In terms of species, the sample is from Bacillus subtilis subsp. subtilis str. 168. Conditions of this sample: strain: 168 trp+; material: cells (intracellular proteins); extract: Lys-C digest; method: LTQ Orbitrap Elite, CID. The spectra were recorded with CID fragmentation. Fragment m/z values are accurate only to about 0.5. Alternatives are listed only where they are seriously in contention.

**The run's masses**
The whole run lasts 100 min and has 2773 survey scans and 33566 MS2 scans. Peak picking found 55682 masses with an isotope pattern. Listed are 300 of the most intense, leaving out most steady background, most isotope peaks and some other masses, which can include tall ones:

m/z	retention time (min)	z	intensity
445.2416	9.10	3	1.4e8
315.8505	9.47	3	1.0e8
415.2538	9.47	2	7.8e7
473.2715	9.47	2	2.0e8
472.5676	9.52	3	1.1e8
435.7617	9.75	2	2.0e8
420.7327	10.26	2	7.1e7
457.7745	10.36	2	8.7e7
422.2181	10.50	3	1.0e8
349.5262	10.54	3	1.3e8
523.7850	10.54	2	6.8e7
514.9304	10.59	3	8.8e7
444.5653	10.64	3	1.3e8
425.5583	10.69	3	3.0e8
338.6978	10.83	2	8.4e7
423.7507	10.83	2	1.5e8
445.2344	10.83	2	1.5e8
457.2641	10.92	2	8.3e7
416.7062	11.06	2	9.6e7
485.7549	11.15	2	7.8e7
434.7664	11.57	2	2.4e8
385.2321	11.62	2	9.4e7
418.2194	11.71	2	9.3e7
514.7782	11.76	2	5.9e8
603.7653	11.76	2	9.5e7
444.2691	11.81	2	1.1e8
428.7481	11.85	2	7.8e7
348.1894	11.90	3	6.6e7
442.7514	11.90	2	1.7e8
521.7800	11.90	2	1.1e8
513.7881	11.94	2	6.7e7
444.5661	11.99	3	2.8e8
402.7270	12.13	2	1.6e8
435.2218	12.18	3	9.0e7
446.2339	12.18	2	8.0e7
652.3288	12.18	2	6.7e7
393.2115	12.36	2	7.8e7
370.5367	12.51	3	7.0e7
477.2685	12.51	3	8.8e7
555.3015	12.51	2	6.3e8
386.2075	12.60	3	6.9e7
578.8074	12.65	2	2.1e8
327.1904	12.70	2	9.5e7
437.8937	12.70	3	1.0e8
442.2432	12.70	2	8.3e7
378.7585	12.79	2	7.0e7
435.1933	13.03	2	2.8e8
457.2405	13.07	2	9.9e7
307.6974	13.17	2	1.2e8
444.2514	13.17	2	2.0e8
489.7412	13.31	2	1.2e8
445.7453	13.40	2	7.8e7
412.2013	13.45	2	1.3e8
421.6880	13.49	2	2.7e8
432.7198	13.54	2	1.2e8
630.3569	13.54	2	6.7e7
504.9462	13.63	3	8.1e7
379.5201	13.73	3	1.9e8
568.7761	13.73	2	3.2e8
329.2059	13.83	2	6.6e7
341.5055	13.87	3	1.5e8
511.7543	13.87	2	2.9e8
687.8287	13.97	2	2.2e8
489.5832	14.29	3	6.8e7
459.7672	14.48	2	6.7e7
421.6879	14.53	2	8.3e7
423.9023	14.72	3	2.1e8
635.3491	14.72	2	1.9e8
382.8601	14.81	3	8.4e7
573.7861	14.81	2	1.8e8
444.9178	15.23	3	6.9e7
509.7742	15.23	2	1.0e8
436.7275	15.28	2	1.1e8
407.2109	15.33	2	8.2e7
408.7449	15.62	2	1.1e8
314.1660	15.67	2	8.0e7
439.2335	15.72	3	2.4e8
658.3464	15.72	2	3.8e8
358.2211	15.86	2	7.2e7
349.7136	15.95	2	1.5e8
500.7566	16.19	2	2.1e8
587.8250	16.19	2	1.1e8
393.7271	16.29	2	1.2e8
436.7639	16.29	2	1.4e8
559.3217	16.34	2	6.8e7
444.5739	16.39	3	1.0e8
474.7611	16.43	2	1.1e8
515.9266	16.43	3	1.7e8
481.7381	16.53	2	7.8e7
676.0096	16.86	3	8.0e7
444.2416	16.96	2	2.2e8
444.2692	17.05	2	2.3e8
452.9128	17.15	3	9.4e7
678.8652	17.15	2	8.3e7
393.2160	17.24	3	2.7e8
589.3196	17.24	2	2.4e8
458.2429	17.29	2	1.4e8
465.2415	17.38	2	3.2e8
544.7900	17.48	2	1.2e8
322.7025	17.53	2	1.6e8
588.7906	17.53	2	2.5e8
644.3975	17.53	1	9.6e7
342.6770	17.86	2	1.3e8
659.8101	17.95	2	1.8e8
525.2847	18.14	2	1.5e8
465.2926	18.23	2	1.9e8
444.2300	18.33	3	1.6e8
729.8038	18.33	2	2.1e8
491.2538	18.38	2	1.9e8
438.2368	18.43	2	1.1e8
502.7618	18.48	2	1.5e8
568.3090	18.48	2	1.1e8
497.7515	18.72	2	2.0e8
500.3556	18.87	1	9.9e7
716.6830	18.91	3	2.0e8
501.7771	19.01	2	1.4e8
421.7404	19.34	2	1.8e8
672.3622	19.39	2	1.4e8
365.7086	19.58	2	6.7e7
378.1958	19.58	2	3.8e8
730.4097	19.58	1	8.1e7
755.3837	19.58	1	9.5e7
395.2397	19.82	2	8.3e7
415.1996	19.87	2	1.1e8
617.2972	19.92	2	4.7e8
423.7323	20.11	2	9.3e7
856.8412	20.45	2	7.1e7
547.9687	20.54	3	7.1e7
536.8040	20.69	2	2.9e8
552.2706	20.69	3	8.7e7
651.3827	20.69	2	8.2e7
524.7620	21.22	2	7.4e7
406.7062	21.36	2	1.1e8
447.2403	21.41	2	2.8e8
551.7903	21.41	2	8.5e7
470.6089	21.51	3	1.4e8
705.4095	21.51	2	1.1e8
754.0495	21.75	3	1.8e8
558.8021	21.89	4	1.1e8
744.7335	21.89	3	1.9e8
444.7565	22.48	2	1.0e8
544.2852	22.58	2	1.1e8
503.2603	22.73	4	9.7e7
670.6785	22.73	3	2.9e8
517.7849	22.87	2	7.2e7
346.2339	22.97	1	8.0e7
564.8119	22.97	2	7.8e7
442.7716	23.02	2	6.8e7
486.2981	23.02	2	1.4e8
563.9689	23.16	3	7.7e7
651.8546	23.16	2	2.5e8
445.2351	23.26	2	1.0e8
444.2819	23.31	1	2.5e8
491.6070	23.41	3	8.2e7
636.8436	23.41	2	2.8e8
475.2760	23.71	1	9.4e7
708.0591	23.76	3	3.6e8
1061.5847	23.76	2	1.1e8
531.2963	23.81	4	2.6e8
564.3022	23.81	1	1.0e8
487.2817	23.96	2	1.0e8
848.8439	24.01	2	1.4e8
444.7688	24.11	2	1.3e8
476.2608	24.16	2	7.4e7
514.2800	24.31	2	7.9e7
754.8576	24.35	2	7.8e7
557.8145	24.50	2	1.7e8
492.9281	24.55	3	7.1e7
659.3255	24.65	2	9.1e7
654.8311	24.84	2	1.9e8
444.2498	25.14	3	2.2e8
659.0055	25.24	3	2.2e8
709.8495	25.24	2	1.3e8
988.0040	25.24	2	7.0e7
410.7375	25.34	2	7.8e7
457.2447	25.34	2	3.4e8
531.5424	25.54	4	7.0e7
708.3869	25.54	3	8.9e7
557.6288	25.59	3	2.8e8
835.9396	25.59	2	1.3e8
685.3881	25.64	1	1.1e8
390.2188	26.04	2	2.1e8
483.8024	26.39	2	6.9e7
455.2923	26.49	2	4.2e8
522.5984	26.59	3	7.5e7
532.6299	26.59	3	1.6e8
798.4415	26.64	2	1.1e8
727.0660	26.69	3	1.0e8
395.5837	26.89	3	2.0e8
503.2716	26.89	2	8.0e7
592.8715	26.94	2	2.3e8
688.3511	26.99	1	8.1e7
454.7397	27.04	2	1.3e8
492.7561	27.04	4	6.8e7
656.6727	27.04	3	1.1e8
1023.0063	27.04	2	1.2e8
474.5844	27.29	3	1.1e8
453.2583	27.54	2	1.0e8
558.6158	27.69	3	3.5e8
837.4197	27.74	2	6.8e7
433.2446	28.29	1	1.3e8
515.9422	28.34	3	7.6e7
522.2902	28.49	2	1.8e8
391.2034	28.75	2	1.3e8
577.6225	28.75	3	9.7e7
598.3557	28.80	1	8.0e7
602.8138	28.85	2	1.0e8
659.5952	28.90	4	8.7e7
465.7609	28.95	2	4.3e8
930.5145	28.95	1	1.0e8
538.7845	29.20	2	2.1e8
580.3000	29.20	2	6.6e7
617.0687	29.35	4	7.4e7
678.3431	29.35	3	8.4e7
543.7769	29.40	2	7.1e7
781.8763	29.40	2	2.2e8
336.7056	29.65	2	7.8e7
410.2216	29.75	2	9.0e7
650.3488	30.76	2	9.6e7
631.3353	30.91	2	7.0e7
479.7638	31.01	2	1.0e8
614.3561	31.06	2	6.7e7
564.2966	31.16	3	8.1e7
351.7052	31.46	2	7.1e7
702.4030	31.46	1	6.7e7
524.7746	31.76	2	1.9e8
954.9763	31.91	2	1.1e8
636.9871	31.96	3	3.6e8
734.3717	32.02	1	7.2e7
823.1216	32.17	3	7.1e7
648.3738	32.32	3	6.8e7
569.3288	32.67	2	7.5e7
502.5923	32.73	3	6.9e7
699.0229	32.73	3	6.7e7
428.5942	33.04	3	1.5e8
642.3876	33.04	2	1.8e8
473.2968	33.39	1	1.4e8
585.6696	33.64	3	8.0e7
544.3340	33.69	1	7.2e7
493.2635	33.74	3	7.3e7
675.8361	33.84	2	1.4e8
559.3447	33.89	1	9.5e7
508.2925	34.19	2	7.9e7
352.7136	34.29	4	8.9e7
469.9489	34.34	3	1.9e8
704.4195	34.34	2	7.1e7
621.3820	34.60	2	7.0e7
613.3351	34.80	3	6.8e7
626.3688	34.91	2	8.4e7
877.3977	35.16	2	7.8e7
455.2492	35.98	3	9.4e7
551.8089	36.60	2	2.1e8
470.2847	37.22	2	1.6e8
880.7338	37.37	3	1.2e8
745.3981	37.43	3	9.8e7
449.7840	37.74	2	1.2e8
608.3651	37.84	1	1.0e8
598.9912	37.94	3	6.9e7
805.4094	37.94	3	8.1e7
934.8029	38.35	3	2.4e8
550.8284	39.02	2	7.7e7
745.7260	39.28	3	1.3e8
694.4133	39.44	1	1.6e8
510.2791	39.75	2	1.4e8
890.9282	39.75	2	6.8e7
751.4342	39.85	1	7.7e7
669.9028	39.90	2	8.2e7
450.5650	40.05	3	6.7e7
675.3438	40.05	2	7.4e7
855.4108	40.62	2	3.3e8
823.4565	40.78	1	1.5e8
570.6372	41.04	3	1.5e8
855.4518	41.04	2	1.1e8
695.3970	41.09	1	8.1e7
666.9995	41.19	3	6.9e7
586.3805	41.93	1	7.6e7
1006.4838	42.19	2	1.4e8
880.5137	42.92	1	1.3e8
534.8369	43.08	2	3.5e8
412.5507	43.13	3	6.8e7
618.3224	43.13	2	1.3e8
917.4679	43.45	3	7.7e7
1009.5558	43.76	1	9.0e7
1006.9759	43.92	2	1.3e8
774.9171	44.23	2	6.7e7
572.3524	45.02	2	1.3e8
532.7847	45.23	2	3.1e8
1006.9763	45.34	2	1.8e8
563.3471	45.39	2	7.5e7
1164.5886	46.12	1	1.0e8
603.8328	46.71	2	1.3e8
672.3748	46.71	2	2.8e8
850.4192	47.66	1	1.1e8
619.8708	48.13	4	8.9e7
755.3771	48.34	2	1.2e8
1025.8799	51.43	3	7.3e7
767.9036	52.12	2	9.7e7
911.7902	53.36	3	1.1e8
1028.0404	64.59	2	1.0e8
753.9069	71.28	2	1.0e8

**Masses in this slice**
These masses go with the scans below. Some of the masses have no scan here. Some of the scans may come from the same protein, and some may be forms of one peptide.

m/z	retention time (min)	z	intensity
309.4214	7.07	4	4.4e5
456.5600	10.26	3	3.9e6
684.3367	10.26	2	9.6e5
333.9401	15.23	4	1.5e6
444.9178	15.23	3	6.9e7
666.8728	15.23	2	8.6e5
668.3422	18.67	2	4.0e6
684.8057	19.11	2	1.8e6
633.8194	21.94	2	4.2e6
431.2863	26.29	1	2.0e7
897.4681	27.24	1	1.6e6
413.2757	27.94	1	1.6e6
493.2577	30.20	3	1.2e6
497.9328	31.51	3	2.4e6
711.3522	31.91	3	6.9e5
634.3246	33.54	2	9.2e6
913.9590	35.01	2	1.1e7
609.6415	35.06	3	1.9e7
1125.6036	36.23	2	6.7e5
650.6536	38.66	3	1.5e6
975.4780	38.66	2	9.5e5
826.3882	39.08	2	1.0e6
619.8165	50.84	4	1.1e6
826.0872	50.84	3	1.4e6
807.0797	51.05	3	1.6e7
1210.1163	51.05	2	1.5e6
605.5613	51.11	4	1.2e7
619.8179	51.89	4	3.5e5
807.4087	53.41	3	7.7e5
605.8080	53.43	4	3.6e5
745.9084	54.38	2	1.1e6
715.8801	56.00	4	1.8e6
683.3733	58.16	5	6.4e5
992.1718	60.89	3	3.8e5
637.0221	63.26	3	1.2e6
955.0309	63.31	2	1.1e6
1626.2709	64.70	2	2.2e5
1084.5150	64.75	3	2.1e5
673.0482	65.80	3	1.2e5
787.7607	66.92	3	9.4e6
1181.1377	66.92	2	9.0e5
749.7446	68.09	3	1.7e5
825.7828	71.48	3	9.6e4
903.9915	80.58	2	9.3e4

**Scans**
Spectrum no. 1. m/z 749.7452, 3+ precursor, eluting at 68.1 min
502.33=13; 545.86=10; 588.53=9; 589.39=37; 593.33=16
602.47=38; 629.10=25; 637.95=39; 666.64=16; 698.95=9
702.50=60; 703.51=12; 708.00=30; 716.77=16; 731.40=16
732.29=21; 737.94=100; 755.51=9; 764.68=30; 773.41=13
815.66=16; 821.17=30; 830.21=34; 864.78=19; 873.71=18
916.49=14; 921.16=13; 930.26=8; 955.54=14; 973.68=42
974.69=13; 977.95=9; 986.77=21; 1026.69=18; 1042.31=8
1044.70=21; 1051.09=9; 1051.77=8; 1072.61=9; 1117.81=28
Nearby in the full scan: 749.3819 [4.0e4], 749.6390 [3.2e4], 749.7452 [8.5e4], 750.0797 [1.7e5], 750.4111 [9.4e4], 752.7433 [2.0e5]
Top candidate: ETGSLRSPDFIAGTLLSLLEK
How sure: near certain, 99%
Interpreted peaks: 502.33 = y4; 545.86 = b10 2+; 589.39 = y5; 593.33 = b11-H2O 2+; 602.47 = b11 2+; 629.10 = b12-H2O 2+; 637.95 = b12 2+; 666.64 = b13 2+; 702.50 = y6; 703.51 = y6 13C; 708.00 = b14-H2O 2+; 716.77 = b14 2+; 731.40 = b7; 764.68 = b15-H2O 2+; 773.41 = b15 2+; 815.66 = y7; 821.17 = b16-H2O 2+; 830.21 = b16 2+; 873.71 = b17 2+; 916.49 = y8; 921.16 = b18-H2O 2+; 930.26 = b18 2+; 973.68 = y9; 974.69 = y9 13C; 986.77 = b19 2+; 1026.69 = y10-H2O; 1042.31 = b20-H2O 2+; 1044.70 = y10; 1072.61 = b10-H2O

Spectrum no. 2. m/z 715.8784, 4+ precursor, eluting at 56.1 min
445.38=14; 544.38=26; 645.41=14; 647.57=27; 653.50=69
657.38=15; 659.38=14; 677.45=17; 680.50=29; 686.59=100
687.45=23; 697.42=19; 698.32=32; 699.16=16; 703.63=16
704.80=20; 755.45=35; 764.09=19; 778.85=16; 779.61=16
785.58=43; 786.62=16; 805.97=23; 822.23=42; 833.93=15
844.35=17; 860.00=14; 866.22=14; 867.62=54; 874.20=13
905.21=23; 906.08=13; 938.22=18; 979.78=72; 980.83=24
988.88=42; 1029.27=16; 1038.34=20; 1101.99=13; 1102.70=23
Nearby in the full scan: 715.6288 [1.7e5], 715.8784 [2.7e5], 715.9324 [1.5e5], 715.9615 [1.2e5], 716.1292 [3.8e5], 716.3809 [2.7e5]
Top candidate: ETN(deam)IPVFHDDQHGTAIVTVAGLVNALK
How sure: toss-up, 40%
Also possible: ETNIPVFHDDQHGTAIVTVAGLVNALK via the M+1 peak [long shot, 30%]; ETNIPVFHDDQ(deam)HGTAIVTVAGLVNALK [long shot, 15%]
Interpreted peaks, assuming the first: 445.38 = y4; 544.38 = y5; 657.38 = y6; 697.42 = y7-NH3; 785.58 = y8; 786.62 = y8 13C; 844.35 = b24 3+; 988.88 = b18 2+; 1102.70 = b21 2+

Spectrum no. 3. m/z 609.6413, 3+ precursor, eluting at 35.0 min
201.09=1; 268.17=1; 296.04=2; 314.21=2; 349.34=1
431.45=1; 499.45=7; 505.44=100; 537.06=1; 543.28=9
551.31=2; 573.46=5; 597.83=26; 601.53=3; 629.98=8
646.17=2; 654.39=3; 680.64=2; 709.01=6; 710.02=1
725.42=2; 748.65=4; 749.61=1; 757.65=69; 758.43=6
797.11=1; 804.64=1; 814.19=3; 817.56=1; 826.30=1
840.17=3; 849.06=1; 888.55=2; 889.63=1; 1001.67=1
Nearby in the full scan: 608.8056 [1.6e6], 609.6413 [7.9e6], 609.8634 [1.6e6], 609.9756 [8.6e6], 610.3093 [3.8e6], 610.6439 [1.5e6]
Top candidate: EALPGTIRGDYGM(ox)FVGK
How sure: near certain, 99%
Interpreted peaks: 505.44 = y14 3+; 543.28 = y15 3+; 573.46 = y10 2+; 629.98 = y11 2+; 654.39 = y6; 709.01 = y13 2+; 757.65 = y14 2+; 814.19 = y15 2+

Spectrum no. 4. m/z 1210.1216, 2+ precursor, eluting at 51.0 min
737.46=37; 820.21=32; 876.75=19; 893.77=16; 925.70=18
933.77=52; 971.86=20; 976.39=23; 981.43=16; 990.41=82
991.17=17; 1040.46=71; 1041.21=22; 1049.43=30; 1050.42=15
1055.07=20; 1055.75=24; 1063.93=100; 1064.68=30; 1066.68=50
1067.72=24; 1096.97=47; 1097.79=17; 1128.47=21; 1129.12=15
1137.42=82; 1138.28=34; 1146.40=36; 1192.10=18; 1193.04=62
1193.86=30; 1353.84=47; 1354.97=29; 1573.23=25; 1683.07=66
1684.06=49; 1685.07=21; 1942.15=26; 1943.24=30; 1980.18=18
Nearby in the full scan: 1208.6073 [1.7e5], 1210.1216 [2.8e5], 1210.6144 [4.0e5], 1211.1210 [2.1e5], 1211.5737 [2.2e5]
Top candidate: NIIHGSDSLESAEREINIFFK
How sure: near certain, 99%
Interpreted peaks: 737.46 = b7; 820.21 = b15 2+; 876.75 = b16 2+; 933.77 = b17 2+; 971.86 = y17 2+; 990.41 = b18 2+; 1040.46 = y18 2+; 1063.93 = b19 2+; 1066.68 = y8 or b10; 1096.97 = y19 2+; 1137.42 = b20 2+; 1353.84 = y11; 1354.97 = y11 13C; 1683.07 = y14; 1684.06 = y14 13C; 1942.15 = y17; 1943.24 = y17 13C

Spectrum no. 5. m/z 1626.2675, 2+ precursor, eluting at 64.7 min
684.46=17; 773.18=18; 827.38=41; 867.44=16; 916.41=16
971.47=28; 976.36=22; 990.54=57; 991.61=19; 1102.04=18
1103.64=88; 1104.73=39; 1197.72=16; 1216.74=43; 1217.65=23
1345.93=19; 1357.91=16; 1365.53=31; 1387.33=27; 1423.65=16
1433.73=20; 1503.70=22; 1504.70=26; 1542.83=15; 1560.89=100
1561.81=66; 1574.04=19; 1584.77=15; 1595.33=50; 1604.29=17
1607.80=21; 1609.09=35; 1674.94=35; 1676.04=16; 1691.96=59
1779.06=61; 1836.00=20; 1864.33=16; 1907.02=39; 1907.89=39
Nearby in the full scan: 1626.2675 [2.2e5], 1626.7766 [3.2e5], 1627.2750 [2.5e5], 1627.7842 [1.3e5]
Top candidate: AAFNADTDGLAGIQQFAGDATLLYYTTDEAK
How sure: very likely, 90%
Interpreted peaks: 827.38 = y7; 990.54 = y8; 991.61 = y8 13C; 1103.64 = y9; 1104.73 = y9 13C; 1216.74 = y10; 1217.65 = b13; 1345.93 = b14; 1503.70 = y13; 1542.83 = y14-H2O; 1560.89 = y14; 1561.81 = y14 13C; 1691.96 = b17; 1779.06 = y16; 1836.00 = a19; 1907.02 = y17; 1907.89 = y17 13C

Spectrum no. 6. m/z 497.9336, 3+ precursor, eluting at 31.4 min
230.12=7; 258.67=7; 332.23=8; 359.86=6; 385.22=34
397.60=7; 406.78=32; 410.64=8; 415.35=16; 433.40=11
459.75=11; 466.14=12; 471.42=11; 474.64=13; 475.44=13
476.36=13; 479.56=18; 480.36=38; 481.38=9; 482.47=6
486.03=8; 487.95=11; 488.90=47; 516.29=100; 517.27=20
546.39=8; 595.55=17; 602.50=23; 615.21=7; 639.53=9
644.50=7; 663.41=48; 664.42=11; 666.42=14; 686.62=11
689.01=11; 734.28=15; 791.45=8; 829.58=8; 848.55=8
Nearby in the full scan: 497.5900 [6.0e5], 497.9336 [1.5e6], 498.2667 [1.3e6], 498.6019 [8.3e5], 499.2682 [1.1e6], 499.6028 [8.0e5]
Top candidate: RKPDFGQFPRFP
How sure: near certain, 99%
Interpreted peaks: 258.67 = y4 2+; 332.23 = y5 2+; 415.35 = b7 2+; 459.75 = b11 3+; 488.90 = b8 2+; 516.29 = y4; 517.27 = y4 13C; 615.21 = b10 2+; 644.50 = b5; 663.41 = y5; 664.42 = y5 13C; 689.01 = b11 2+; 791.45 = y6; 829.58 = b7; 848.55 = y7

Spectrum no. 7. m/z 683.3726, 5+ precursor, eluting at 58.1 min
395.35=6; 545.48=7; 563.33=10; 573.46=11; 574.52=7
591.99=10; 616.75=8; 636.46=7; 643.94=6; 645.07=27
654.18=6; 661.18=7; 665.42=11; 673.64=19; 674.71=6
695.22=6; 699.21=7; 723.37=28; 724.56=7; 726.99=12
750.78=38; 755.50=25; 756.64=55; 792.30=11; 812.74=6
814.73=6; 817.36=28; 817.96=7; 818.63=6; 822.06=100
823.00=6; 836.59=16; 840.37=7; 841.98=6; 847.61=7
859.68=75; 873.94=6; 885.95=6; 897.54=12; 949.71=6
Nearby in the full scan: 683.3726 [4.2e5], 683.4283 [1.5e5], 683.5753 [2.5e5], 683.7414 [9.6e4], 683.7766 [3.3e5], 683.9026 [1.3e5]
Top candidate: RAGEASLDELQRHYQLNLTAPVLLSQLFTK via the M+1 peak
How sure: likely, 70%
Also possible: RAGEASLDELQRHYQLN(deam)LTAPVLLSQLFTK [long shot, 15%]
A deamidated peptide is hard to tell from a heavier isotope of the unmodified one.
Interpreted peaks, assuming the first: 395.35 = y3; 573.46 = y10 2+; 636.46 = y5; 723.37 = y6; 724.56 = y6 13C; 756.64 = b20 3+; 818.63 = y7-H2O; 822.06 = b22 3+; 836.59 = y7; 859.68 = b23 3+; 897.54 = b24 3+; 949.71 = y8

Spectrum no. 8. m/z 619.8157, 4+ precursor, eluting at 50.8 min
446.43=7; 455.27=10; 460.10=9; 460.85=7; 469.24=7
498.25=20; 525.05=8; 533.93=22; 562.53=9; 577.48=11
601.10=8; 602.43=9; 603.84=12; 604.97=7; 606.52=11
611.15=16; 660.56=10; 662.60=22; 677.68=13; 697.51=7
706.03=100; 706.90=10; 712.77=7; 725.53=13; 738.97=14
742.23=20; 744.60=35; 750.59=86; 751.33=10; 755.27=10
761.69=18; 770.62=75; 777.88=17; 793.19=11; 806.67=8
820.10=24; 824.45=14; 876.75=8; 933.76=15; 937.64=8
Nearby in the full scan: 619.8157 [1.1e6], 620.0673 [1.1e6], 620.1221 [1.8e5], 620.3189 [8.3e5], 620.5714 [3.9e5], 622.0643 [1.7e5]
Top candidate: not identified

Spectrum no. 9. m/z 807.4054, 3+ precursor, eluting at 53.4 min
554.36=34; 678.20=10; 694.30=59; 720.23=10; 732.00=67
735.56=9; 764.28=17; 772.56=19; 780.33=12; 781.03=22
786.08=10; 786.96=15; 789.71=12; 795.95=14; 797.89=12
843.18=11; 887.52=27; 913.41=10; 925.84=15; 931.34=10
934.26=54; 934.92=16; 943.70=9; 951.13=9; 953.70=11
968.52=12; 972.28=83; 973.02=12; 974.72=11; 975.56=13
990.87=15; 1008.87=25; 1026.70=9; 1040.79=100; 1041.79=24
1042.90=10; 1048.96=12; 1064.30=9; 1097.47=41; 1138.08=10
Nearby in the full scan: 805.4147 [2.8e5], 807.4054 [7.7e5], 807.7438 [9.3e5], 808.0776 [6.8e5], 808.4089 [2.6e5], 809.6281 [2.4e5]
Top candidate: NIIHGSDSLESAEREIN(deam)IFFK
How sure: toss-up, 40%
Interpreted peaks: 554.36 = y4; 678.20 = y11 2+; 694.30 = y18 3+; 732.00 = y19 3+; 934.26 = b17 2+; 943.70 = y16 2+; 972.28 = y17 2+; 990.87 = b18 2+; 1040.79 = y18 2+; 1064.30 = b19 2+; 1097.47 = y19 2+

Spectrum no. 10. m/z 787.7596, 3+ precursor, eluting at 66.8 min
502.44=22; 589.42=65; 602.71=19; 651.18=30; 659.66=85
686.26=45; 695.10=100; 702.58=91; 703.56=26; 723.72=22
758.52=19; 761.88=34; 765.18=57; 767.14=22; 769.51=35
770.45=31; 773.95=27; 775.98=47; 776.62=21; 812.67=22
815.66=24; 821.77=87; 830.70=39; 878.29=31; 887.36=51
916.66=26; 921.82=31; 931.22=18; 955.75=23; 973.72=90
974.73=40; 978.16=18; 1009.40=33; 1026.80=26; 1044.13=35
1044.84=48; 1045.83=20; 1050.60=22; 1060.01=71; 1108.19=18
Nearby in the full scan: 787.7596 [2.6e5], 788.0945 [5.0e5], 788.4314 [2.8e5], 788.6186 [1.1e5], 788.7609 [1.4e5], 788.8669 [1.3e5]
Relative to scan 1, the neutral mass is about 114.04 Da heavier. Shared peaks include that scan's y4, y5, y6, y7, y8, y9 and y10. Moved by the same mass, divided by the ion's charge: that scan's b10 2+ to 602.71 (b11 2+ here), b11 2+ to 659.66 (b12 2+ here), b12 2+ to 695.10 (b13 2+ here), b13 2+ to 723.72 (b14 2+ here), b14 2+ to 773.95 (b15 2+ here).
Top candidate: NETGSLRSPDFIAGTLLSLLEK
How sure: near certain, 99%
Interpreted peaks: 502.44 = y4; 589.42 = y5; 602.71 = b11 2+; 659.66 = b12 2+; 695.10 = b13 2+; 702.58 = y6; 703.56 = y6 13C; 723.72 = b14 2+; 758.52 = b7; 773.95 = b15 2+; 815.66 = y7; 830.70 = b16 2+; 887.36 = b17 2+; 916.66 = y8; 955.75 = y9-H2O; 973.72 = y9; 974.73 = y9 13C; 978.16 = b19-H2O 2+; 1009.40 = y19 2+; 1026.80 = y10-H2O; 1044.84 = y10; 1045.83 = y10 13C; 1060.01 = y20 2+; 1108.19 = b21 2+

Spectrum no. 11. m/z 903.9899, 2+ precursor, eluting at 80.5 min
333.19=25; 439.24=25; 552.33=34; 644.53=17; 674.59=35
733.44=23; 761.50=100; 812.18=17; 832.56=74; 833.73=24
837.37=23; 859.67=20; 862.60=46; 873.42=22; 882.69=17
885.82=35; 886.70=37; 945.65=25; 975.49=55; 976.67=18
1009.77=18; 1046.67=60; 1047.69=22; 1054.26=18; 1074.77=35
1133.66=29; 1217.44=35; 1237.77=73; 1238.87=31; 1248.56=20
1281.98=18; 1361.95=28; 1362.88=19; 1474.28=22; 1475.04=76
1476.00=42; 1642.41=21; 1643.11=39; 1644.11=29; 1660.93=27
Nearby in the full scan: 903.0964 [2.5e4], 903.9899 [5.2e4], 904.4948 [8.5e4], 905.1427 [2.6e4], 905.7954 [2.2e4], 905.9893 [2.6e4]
Top candidate: (+26)-TELSIYELASDILSVK
How sure: very likely, 90%
Interpreted peaks: 333.19 = y3; 439.24 = b4-H2O; 552.33 = b5-H2O; 674.59 = y6; 733.44 = b6; 761.50 = y7; 832.56 = y8; 833.73 = y8 13C; 862.60 = b7; 945.65 = y9; 975.49 = b8; 976.67 = b8 13C; 1046.67 = b9; 1047.69 = b9 13C; 1074.77 = y10; 1133.66 = b10; 1237.77 = y11; 1238.87 = y11 13C; 1248.56 = b11; 1361.95 = b12; 1362.88 = b12 13C; 1475.04 = b13; 1476.00 = b13 13C; 1660.93 = b15

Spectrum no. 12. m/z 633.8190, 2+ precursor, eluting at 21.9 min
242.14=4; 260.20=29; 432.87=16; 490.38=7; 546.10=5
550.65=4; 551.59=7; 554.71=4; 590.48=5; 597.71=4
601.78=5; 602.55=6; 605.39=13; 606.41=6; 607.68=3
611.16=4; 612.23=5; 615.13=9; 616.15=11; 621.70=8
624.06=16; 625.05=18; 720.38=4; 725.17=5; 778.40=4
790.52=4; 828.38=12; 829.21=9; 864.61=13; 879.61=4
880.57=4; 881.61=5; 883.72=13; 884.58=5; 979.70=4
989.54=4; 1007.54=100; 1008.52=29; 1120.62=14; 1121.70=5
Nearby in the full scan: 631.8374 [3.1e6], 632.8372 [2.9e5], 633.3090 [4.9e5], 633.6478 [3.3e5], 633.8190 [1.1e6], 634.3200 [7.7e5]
Top candidate: GTEN(deam)GRIYDIK
How sure: near certain, 99%
Interpreted peaks: 260.20 = a3 or y2; 432.87 = y7 2+; 490.38 = y8 2+; 605.39 = y10 2+; 625.05 = precursor-H2O 2+; 790.52 = y6-NH3; 864.61 = y7; 979.70 = y8; 989.54 = b9-H2O; 1007.54 = b9; 1008.52 = b9 13C; 1120.62 = b10; 1121.70 = b10 13C

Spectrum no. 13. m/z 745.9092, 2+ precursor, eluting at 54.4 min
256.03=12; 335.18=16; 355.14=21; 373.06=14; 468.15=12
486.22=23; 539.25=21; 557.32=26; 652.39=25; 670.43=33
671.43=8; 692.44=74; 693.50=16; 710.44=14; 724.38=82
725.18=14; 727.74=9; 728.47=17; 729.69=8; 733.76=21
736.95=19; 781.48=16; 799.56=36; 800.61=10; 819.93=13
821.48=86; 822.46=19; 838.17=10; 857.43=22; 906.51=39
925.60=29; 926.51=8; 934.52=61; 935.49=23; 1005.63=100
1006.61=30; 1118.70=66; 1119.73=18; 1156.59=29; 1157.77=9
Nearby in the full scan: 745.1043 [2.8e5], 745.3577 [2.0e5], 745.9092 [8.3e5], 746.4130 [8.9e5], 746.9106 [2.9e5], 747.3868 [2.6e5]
Top candidate: N(deam)GTVIALEPFISTK
How sure: very likely, 90%
Interpreted peaks: 335.18 = y3; 355.14 = b4-H2O; 373.06 = b4; 468.15 = b5-H2O or y8 2+; 486.22 = b5; 539.25 = b6-H2O; 557.32 = b6; 652.39 = b7-H2O; 670.43 = b7; 671.43 = b7 13C; 692.44 = y6; 693.50 = y6 13C; 736.95 = precursor-H2O 2+; 781.48 = b8-H2O; 799.56 = b8; 800.61 = b8 13C; 821.48 = y7; 822.46 = y7 13C; 934.52 = y8; 935.49 = y8 13C; 1005.63 = y9; 1006.61 = y9 13C; 1118.70 = y10; 1119.73 = y10 13C; 1156.59 = b11; 1157.77 = b11 13C

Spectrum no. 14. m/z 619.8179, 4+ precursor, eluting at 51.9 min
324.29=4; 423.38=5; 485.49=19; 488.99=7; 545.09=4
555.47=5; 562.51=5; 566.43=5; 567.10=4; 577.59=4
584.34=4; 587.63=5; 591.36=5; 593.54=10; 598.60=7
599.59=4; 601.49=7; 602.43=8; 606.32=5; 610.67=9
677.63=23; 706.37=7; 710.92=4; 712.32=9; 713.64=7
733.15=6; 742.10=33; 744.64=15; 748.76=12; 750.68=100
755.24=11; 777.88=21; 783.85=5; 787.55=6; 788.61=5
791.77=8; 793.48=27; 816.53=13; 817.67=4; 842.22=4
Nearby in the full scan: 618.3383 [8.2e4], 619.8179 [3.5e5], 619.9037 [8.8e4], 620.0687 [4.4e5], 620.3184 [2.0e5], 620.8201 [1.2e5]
Top candidate: (cam)-NIIHGSDSLESAEREINIFFK
How sure: long shot, 35%
Also possible: NIIH(cam)GSDSLESAEREINIFFK [long shot, 25%]; NIIHGSD(cam)SLESAEREINIFFK [long shot, 10%]
The site of the modification is ambiguous.
Interpreted peaks, assuming the first: 562.51 = b10 2+; 677.63 = y11 2+; 742.10 = y12 2+; 783.85 = b14 2+

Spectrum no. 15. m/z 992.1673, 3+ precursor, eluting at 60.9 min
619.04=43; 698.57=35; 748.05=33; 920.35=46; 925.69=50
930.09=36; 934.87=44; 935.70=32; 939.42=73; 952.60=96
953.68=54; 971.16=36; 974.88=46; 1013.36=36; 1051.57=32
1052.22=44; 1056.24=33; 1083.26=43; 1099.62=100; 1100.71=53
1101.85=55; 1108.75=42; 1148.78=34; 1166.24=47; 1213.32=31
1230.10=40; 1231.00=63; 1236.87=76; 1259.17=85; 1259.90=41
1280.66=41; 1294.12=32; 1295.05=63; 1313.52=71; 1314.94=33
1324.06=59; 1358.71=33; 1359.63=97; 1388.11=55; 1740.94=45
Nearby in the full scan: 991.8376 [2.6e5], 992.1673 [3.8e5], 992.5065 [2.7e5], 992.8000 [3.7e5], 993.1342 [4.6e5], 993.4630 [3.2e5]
Top candidate: unidentified

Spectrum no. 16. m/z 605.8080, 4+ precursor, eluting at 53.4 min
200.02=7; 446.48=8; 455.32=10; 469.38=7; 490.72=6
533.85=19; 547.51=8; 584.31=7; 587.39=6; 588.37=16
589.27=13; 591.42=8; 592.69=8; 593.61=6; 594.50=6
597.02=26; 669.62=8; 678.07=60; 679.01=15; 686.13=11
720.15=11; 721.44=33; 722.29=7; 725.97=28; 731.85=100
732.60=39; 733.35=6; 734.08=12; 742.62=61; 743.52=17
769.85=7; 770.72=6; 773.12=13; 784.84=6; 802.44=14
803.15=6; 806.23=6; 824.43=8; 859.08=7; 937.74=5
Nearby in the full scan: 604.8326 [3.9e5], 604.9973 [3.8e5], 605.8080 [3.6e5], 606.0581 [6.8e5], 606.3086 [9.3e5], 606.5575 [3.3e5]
Top candidate: NIIHGSDSLESAEREIN(deam)IFFK
How sure: long shot, 35%
Interpreted peaks: 200.02 = a2; 469.38 = b9 2+; 533.85 = b10 2+; 678.07 = y11 2+; 731.85 = y19 3+; 733.35 = y12-H2O 2+; 742.62 = y12 2+; 824.43 = b8

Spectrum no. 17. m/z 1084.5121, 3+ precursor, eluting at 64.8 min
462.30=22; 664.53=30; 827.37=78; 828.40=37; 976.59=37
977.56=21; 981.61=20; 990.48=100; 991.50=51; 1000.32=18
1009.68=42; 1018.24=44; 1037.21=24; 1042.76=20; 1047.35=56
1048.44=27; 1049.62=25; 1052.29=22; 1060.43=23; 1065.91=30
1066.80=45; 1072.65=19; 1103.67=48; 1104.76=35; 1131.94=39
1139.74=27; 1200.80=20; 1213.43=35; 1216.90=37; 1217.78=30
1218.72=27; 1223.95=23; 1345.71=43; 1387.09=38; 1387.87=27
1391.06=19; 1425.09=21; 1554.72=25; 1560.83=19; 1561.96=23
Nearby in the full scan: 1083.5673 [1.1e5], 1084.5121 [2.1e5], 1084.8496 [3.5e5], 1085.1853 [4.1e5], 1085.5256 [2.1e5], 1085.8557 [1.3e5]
Same neutral mass as scan 5, at another charge and at about the same time. Recurring here: scan 5's y7, y8, y9, y10 and y14.
Top candidate: AAFNADTDGLAGIQQFAGDATLLYYTTDEAK
How sure: very likely, 90%
Interpreted peaks: 462.30 = y4; 664.53 = y6; 827.37 = y7; 828.40 = y7 13C; 976.59 = b10; 977.56 = b10 13C; 990.48 = y8; 991.50 = y8 13C; 1018.24 = y18 2+; 1103.67 = y9; 1104.76 = y9 13C; 1131.94 = b23 2+; 1200.80 = b13-NH3; 1213.43 = b24 2+; 1216.90 = y10; 1223.95 = y23 2+; 1387.09 = b27-H2O 2+; 1425.09 = y27 2+; 1560.83 = y14

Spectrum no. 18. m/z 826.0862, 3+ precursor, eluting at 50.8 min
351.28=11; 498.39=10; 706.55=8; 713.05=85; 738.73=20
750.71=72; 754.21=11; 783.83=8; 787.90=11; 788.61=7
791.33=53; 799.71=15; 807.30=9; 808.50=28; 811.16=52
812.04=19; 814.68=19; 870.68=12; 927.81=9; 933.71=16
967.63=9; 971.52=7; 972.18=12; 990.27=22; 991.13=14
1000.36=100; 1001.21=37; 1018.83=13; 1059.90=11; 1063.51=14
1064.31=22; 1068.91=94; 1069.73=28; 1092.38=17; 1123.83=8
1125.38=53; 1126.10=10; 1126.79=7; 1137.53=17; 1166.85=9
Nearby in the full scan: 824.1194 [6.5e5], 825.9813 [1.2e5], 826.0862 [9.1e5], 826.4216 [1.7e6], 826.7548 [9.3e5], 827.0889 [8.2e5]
Top candidate: unassigned

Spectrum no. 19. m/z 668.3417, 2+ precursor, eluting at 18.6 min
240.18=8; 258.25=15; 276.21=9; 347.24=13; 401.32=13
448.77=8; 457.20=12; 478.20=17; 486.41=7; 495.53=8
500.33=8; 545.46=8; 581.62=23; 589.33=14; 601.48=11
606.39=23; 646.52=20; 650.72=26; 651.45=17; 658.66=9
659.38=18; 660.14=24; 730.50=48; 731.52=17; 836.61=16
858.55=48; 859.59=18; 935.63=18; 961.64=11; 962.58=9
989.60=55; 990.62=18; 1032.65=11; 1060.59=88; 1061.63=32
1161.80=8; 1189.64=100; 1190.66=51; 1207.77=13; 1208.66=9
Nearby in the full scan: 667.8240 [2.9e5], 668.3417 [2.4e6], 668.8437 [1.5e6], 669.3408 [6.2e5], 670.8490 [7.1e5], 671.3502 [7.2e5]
Top candidate: LMRVTEQMAEK
How sure: near certain, 99%
Interpreted peaks: 258.25 = y2-H2O; 276.21 = y2; 347.24 = y3; 401.32 = b3; 478.20 = y4; 486.41 = b8-H2O 2+; 495.53 = b8 2+; 500.33 = b4; 589.33 = y5-NH3; 601.48 = b5; 606.39 = y5; 659.38 = precursor-H2O 2+; 730.50 = b6; 731.52 = b6 13C; 836.61 = y7; 858.55 = b7; 859.59 = b7 13C; 935.63 = y8; 989.60 = b8; 990.62 = b8 13C; 1032.65 = a9; 1060.59 = b9; 1061.63 = b9 13C; 1189.64 = b10; 1190.66 = b10 13C

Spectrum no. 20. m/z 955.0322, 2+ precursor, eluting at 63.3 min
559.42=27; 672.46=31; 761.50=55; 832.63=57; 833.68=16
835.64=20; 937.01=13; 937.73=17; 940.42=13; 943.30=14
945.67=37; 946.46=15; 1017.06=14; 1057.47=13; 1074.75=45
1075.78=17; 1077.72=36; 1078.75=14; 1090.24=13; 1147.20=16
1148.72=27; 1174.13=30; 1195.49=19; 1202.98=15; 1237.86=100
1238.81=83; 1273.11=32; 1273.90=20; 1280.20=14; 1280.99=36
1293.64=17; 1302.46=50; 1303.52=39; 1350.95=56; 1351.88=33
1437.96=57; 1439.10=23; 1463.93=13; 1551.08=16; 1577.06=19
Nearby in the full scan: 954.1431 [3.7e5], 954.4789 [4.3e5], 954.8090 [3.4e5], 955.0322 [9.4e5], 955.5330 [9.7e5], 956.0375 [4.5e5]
Relative to scan 11, the neutral mass is about 102.08 Da heavier. The peaks in common include that scan's y7, y8, y9, y10 and y11. Shifted by that mass: scan 11's b6 to 835.64 (b7 here), b8 to 1077.72 (b9 here), b9 to 1148.72 (b10 here), b12 to 1463.93 (b13 here), b13 to 1577.06 (b14 here).
Top candidate: KTELSIYELASDILSVK
How sure: near certain, 99%
Interpreted peaks: 559.42 = b5 or y5; 672.46 = b6; 761.50 = y7; 832.63 = y8; 833.68 = y8 13C; 835.64 = b7; 945.67 = y9; 1074.75 = y10; 1075.78 = y10 13C; 1077.72 = b9; 1078.75 = b9 13C; 1148.72 = b10; 1237.86 = y11; 1238.81 = y11 13C; 1350.95 = y12; 1351.88 = y12 13C; 1437.96 = y13; 1439.10 = y13 13C; 1463.93 = b13; 1551.08 = y14; 1577.06 = b14

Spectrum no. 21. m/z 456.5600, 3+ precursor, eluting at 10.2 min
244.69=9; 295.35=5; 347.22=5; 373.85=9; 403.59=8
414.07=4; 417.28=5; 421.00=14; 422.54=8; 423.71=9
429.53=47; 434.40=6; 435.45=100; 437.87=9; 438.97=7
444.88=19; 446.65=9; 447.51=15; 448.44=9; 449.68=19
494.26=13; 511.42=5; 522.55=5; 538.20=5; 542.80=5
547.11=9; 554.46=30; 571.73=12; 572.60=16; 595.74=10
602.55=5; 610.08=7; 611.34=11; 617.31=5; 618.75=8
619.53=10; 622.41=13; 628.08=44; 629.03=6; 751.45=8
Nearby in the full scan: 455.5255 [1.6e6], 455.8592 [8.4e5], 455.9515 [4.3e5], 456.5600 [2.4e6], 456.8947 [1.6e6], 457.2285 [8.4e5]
Top candidate: LM(ox)RVTEQM(ox)AEK
How sure: near certain, 99%
Interpreted peaks: 347.22 = y3; 373.85 = b6 2+; 417.28 = b3; 437.87 = b7 2+; 494.26 = y4; 511.42 = b8 2+; 547.11 = b9 2+; 554.46 = y9 2+; 602.55 = b10-H2O 2+; 611.34 = b10 2+; 617.31 = b5; 622.41 = y5; 628.08 = y10 2+; 751.45 = y6

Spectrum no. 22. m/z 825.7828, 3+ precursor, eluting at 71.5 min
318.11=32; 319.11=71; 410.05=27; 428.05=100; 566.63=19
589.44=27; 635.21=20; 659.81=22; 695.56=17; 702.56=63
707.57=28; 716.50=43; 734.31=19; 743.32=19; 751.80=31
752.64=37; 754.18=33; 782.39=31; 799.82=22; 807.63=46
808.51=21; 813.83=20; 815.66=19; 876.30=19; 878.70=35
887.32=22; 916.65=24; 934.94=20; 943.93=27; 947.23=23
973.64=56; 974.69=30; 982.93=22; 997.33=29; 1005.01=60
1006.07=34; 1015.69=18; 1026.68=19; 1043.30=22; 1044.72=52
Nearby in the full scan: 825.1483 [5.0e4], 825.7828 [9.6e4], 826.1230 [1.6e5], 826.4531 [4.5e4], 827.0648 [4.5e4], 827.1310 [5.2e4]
Top candidate: LN(deam)ETGSLRSPDFIAGTLLSLLEK
How sure: toss-up, 40%
Also possible: LNETGSLR(cit)SPDFIAGTLLSLLEK [long shot, 35%]
The site of the modification is ambiguous.
Interpreted peaks, assuming the first: 589.44 = y5; 659.81 = b12 2+; 702.56 = y6; 707.57 = b13-H2O 2+; 716.50 = b13 2+ or b7; 751.80 = b14 2+; 815.66 = y7; 878.70 = b17-H2O 2+; 916.65 = y8; 943.93 = b18 2+; 973.64 = y9; 974.69 = y9 13C; 1026.68 = y10-H2O; 1044.72 = y10

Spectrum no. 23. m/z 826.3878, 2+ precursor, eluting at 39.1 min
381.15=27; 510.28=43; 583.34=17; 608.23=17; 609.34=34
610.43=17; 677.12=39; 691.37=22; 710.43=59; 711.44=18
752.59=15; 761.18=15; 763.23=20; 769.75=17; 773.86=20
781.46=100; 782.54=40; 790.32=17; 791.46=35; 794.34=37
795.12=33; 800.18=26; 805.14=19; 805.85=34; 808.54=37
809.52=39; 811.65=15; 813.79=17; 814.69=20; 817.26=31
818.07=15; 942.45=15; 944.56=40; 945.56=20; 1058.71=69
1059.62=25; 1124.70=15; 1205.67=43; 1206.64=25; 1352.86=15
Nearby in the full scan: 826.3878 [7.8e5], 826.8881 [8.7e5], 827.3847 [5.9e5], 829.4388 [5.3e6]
Top candidate: IGEFM(ox)NYATVESFK
How sure: near certain, 99%
Interpreted peaks: 381.15 = y3; 510.28 = y4; 609.34 = y5; 610.43 = y5 13C; 677.12 = y11 2+; 691.37 = b6-NH3; 710.43 = y6; 711.44 = y6 13C; 769.75 = y13 2+; 781.46 = y7; 782.54 = y7 13C; 817.26 = precursor-H2O 2+; 942.45 = b8; 944.56 = y8; 945.56 = y8 13C; 1058.71 = y9; 1059.62 = y9 13C; 1205.67 = y10; 1206.64 = y10 13C; 1352.86 = y11

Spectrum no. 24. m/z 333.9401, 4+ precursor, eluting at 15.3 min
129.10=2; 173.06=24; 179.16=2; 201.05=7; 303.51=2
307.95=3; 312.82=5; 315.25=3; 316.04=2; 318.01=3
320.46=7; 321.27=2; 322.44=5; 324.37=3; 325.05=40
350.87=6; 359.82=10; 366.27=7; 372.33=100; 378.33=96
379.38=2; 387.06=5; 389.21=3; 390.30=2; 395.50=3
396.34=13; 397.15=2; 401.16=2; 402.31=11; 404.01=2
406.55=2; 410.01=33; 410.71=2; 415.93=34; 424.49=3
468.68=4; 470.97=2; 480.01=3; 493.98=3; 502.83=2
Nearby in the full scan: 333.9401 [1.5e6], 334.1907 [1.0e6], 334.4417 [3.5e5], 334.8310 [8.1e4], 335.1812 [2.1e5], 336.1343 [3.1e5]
Top candidate: SLREEALHLHK
How sure: near certain, 98%
Interpreted peaks: 173.06 = a2; 201.05 = b2; 324.37 = y5 2+; 359.82 = y6 2+; 378.33 = y9 3+; 396.34 = b10 3+; 424.49 = y7 2+

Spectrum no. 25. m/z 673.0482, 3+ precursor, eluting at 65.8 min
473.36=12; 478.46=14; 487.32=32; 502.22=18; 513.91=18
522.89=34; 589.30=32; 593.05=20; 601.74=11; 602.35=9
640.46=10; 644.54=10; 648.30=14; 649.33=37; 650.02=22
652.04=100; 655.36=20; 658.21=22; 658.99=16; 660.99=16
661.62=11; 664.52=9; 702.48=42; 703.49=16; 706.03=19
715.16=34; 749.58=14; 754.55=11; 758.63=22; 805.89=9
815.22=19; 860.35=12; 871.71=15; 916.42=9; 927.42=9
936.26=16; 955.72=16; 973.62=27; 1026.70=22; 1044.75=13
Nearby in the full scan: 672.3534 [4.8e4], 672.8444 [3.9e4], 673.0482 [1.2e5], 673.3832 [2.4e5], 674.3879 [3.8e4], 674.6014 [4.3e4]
Against scan 1, the neutral mass is about 230.09 Da lighter. The peaks in common include that scan's y4, y5, y6 and y8. Shifted by that mass, divided by the ion's charge: scan 1's b14 2+ to 601.74 (b12 2+ here), b15 2+ to 658.21 (b13 2+ here), b16 2+ to 715.16 (b14 2+ here), b17 2+ to 758.63 (b15 2+ here), b18 2+ to 815.22 (b16 2+ here).
Top candidate: GSLRSPDFIAGTLLSLLEK
How sure: near certain, 99%
Interpreted peaks: 478.46 = b9-H2O 2+ or y9-H2O 2+; 487.32 = y9 2+ or b9 2+; 502.22 = y4; 513.91 = b10-H2O 2+ or y10-H2O 2+; 522.89 = y10 2+ or b10 2+; 589.30 = y5; 601.74 = b12 2+; 649.33 = b13-H2O 2+; 658.21 = b13 2+; 702.48 = y6; 703.49 = y6 13C; 706.03 = b14-H2O 2+; 715.16 = b14 2+; 758.63 = b15 2+; 815.22 = b16 2+; 860.35 = b8; 871.71 = b17 2+ or y16-H2O 2+; 916.42 = y8; 936.26 = b18 2+; 973.62 = y9 or b9

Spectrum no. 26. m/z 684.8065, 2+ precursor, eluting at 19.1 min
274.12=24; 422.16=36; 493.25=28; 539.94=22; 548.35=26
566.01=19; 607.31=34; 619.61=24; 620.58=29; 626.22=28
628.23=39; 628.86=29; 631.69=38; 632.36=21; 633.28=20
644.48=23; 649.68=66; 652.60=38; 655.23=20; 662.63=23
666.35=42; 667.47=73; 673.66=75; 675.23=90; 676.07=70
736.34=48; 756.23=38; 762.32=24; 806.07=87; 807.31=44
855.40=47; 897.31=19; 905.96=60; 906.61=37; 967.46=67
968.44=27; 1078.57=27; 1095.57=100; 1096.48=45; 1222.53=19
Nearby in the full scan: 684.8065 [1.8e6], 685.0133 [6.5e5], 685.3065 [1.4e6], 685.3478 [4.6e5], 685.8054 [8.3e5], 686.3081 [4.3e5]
Top candidate: LC(cam)QC(cam)AENAFQK
How sure: near certain, 99%
Interpreted peaks: 274.12 = b2; 422.16 = y3; 493.25 = y4; 548.35 = y9 2+; 607.31 = y5; 628.23 = y10 2+; 736.34 = y6; 762.32 = b6; 967.46 = y8; 968.44 = y8 13C; 1095.57 = y9; 1096.48 = y9 13C; 1222.53 = b10

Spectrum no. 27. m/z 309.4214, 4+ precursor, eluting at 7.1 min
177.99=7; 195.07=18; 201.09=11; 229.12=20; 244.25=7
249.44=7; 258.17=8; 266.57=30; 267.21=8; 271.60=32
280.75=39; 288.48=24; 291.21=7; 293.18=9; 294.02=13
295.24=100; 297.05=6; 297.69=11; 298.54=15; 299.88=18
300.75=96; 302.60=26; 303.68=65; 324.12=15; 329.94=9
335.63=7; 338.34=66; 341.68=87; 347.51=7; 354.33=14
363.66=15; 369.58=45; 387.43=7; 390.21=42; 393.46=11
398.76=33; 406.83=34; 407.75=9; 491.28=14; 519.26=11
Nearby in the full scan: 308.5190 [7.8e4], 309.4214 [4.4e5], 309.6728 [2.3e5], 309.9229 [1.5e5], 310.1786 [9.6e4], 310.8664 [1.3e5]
Top candidate: GHEVHALSRTK
How sure: near certain, 99%
Interpreted peaks: 195.07 = b2; 271.60 = y7 3+ or b5-H2O 2+; 280.75 = b5 2+; 302.60 = y5 2+; 324.12 = b3; 338.34 = y6 2+; 363.66 = b7-H2O 2+ or b10 3+; 393.46 = y10 3+; 406.83 = y7 2+; 491.28 = y4

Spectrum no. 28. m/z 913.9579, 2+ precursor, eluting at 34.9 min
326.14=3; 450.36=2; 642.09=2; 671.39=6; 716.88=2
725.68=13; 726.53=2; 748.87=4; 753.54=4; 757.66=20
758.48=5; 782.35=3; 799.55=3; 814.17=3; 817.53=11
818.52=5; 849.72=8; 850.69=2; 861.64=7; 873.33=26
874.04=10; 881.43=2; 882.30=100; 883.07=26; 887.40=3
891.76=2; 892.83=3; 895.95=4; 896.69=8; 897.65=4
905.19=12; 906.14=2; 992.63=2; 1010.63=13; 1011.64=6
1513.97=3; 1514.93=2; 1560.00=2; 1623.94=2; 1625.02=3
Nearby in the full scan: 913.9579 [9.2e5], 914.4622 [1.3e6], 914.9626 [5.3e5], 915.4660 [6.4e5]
Top candidate: EALPGTIRGDYGM(ox)FVGK
How sure: very likely, 90%
Interpreted peaks: 757.66 = y14 2+; 799.55 = y7-H2O; 814.17 = y15 2+; 817.53 = y7; 818.52 = y7 13C; 849.72 = y16 2+; 905.19 = precursor-H2O 2+; 992.63 = b10-H2O; 1010.63 = b10; 1011.64 = b10 13C; 1513.97 = y14; 1514.93 = y14 13C; 1623.94 = b15

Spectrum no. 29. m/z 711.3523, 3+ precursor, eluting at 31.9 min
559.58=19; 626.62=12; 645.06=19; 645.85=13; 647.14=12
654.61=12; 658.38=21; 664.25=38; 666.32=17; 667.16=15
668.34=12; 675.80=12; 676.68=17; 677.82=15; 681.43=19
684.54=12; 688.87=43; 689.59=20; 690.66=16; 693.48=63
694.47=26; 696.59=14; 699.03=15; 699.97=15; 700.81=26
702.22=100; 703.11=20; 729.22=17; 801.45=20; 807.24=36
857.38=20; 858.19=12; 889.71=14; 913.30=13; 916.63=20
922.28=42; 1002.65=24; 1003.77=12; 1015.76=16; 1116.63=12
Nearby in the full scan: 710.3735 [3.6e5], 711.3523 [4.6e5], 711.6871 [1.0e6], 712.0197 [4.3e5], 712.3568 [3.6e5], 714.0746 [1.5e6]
Top candidate: AAM(ox)ETGVARITVDPEEVAEK
How sure: very likely, 90%
Interpreted peaks: 664.25 = y18 3+; 676.68 = b7; 693.48 = y12 2+; 729.22 = y13 2+; 801.45 = y7; 807.24 = y15 2+; 916.63 = y8; 922.28 = y17 2+; 1015.76 = y9; 1116.63 = y10

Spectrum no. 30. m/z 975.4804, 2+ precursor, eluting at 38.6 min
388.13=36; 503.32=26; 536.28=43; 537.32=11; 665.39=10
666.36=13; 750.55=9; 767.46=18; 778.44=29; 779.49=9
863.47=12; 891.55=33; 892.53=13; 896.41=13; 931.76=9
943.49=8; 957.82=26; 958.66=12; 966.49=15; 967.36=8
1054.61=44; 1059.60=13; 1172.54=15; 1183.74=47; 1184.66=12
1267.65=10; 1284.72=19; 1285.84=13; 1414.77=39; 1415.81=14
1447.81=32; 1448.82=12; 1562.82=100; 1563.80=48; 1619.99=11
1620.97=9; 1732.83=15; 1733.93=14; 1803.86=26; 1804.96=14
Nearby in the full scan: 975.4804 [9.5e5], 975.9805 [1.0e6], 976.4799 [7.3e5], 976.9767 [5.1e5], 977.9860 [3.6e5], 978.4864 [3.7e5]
Top candidate: RTYDEILYETYN(deam)GIAK
How sure: near certain, 99%
Interpreted peaks: 388.13 = y4; 503.32 = y5; 536.28 = b4; 537.32 = b4 13C; 665.39 = b5; 666.36 = y6; 750.55 = a6 or y7-NH3; 767.46 = y7; 778.44 = b6; 779.49 = b6 13C; 863.47 = a7; 891.55 = b7; 892.53 = b7 13C; 896.41 = y8; 966.49 = precursor-H2O 2+; 1054.61 = b8; 1059.60 = y9; 1172.54 = y10; 1183.74 = b9; 1184.66 = b9 13C; 1267.65 = b10-NH3; 1284.72 = b10; 1414.77 = y12; 1415.81 = y12 13C; 1447.81 = b11; 1448.82 = b11 13C; 1562.82 = b12; 1563.80 = b12 13C; 1732.83 = b14; 1733.93 = b14 13C; 1803.86 = b15; 1804.96 = b15 13C

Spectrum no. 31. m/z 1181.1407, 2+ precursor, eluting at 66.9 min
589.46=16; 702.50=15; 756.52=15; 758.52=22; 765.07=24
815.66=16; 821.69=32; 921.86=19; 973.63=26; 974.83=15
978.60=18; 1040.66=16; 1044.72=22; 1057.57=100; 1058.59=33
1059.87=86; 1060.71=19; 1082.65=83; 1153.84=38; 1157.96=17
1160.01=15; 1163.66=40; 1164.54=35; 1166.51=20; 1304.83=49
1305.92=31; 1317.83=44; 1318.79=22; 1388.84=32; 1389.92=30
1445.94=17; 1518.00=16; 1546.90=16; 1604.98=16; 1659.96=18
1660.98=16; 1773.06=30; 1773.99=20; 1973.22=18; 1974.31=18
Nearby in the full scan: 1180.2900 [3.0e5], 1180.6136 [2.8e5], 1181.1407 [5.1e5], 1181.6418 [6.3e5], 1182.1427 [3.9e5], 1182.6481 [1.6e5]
The same neutral mass as scan 10, in a different charge state and at about the same time. Recurring here: scan 10's b7, y5, y6, y7, y9, y10 and y20 2+.
Top candidate: NETGSLRSPDFIAGTLLSLLEK
How sure: near certain, 99%
Interpreted peaks: 589.46 = y5; 702.50 = y6; 758.52 = b7; 815.66 = y7; 973.63 = y9; 1040.66 = b10-NH3; 1044.72 = y10; 1057.57 = b10; 1058.59 = b10 13C; 1059.87 = y20 2+; 1157.96 = y11; 1304.83 = y12; 1305.92 = y12 13C; 1317.83 = b12; 1318.79 = b12 13C; 1388.84 = b13; 1389.92 = b13 13C; 1445.94 = b14; 1546.90 = b15; 1659.96 = b16; 1660.98 = b16 13C; 1773.06 = b17; 1773.99 = b17 13C; 1973.22 = b19; 1974.31 = b19 13C

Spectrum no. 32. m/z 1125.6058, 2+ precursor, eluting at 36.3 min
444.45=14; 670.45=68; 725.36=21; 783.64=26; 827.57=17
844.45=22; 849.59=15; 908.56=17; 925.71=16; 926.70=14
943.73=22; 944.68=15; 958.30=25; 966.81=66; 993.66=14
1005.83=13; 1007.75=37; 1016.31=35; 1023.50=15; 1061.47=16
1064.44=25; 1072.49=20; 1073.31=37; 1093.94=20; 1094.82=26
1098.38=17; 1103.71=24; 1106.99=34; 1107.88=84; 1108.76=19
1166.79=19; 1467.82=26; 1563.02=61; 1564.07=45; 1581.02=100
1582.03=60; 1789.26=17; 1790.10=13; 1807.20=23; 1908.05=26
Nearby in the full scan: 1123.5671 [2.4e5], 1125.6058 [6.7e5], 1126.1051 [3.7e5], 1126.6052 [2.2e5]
Top candidate: ELEQNEIVERQVLPETPVK
How sure: very likely, 90%
Interpreted peaks: 444.45 = y4; 670.45 = y6; 725.36 = b6-H2O; 783.64 = y7; 993.66 = y9-NH3; 1061.47 = y18 2+; 1166.79 = y10; 1467.82 = b12; 1581.02 = b13; 1582.03 = b13 13C; 1908.05 = b16

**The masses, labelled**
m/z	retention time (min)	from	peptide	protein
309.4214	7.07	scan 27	GHEVHALSRTK	yueD
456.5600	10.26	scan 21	LM(ox)RVTEQM(ox)AEK	ndk
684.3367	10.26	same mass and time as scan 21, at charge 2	LM(ox)RVTEQM(ox)AEK	ndk
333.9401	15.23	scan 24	SLREEALHLHK	ytsJ
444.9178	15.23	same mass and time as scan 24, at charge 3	SLREEALHLHK	ytsJ
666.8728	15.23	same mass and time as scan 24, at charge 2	SLREEALHLHK	ytsJ
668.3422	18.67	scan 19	LMRVTEQMAEK	ndk
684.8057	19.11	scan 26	LC(cam)QC(cam)AENAFQK	mapB
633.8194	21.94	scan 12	GTEN(deam)GRIYDIK	yueD
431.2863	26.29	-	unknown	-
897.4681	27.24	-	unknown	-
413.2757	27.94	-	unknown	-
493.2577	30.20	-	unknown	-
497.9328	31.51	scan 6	RKPDFGQFPRFP	menB
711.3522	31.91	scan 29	AAM(ox)ETGVARITVDPEEVAEK	ytsJ
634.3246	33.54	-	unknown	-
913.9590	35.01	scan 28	EALPGTIRGDYGM(ox)FVGK	ndk
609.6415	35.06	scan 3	EALPGTIRGDYGM(ox)FVGK	ndk
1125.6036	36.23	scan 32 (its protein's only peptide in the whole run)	ELEQNEIVERQVLPETPVK	yodB (rests on one peptide)
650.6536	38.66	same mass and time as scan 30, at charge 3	RTYDEILYETYN(deam)GIAK	menB
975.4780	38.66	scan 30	RTYDEILYETYN(deam)GIAK	menB
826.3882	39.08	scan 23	IGEFM(ox)NYATVESFK	comN
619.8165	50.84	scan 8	unknown	-
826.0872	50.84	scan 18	unknown	-
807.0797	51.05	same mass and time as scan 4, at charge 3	NIIHGSDSLESAEREINIFFK	ndk
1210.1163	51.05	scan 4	NIIHGSDSLESAEREINIFFK	ndk
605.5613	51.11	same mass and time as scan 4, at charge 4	NIIHGSDSLESAEREINIFFK	ndk
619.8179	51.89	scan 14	(cam)-NIIHGSDSLESAEREINIFFK (only a guess)	ndk, if the peptide is right
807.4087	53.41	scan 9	NIIHGSDSLESAEREIN(deam)IFFK (only a guess)	ndk, if the peptide is right
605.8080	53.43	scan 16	NIIHGSDSLESAEREIN(deam)IFFK (only a guess)	ndk, if the peptide is right
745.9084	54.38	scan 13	N(deam)GTVIALEPFISTK	mapB
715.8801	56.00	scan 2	ETN(deam)IPVFHDDQHGTAIVTVAGLVNALK (only a guess)	ytsJ, if the peptide is right
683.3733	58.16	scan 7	RAGEASLDELQRHYQLNLTAPVLLSQLFTK via the M+1 peak (uncertain)	yueD, if the peptide is right
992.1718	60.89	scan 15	unknown	-
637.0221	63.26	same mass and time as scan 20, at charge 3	KTELSIYELASDILSVK	comN
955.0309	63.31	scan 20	KTELSIYELASDILSVK	comN
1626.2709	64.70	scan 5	AAFNADTDGLAGIQQFAGDATLLYYTTDEAK	menB
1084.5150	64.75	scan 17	AAFNADTDGLAGIQQFAGDATLLYYTTDEAK	menB
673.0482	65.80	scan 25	GSLRSPDFIAGTLLSLLEK	yueD
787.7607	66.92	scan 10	NETGSLRSPDFIAGTLLSLLEK	yueD
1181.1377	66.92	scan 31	NETGSLRSPDFIAGTLLSLLEK	yueD
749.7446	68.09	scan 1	ETGSLRSPDFIAGTLLSLLEK	yueD
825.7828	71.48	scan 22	LN(deam)ETGSLRSPDFIAGTLLSLLEK (only a guess)	yueD, if the peptide is right
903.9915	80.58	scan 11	(+26)-TELSIYELASDILSVK	comN

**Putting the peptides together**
- Scans 1, 10, 12, 25, 27 and 31: 5 peptides of Benzil reductase ((S)-benzoin forming) (yueD, O32099). These scans cover residues 25-35 and 208-240 of its 243 residues. Scans 7 and 22 may belong here too.
- Scans 3, 4, 19, 21 and 28: 3 peptides of Nucleoside diphosphate kinase (ndk, P31103). These scans cover residues 38-48 and 96-133 of its 149 residues. Scans 9, 14 and 16 may belong here too.
- Scans 5, 6, 17 and 30: 3 peptides of 1,4-dihydroxy-2-naphthoyl-CoA synthase (menB, P23966). These scans cover residues 8-23, 220-250 and 260-271 of its 271 residues.
- Scans 11, 20 and 23: 3 peptides of Post-transcriptional regulator ComN (comN, O32049). These scans cover residues 49-79 of its 98 residues.
- Scans 13 and 26: 2 peptides of Methionine aminopeptidase 2 (mapB, O34484). These scans cover residues 122-132 and 195-208 of its 249 residues.
- Scans 24 and 29: 2 peptides of Bifunctional malic/malolactic enzyme (ytsJ, O34962). These scans cover residues 2-12 and 382-401 of its 410 residues. Scan 2 may belong here too.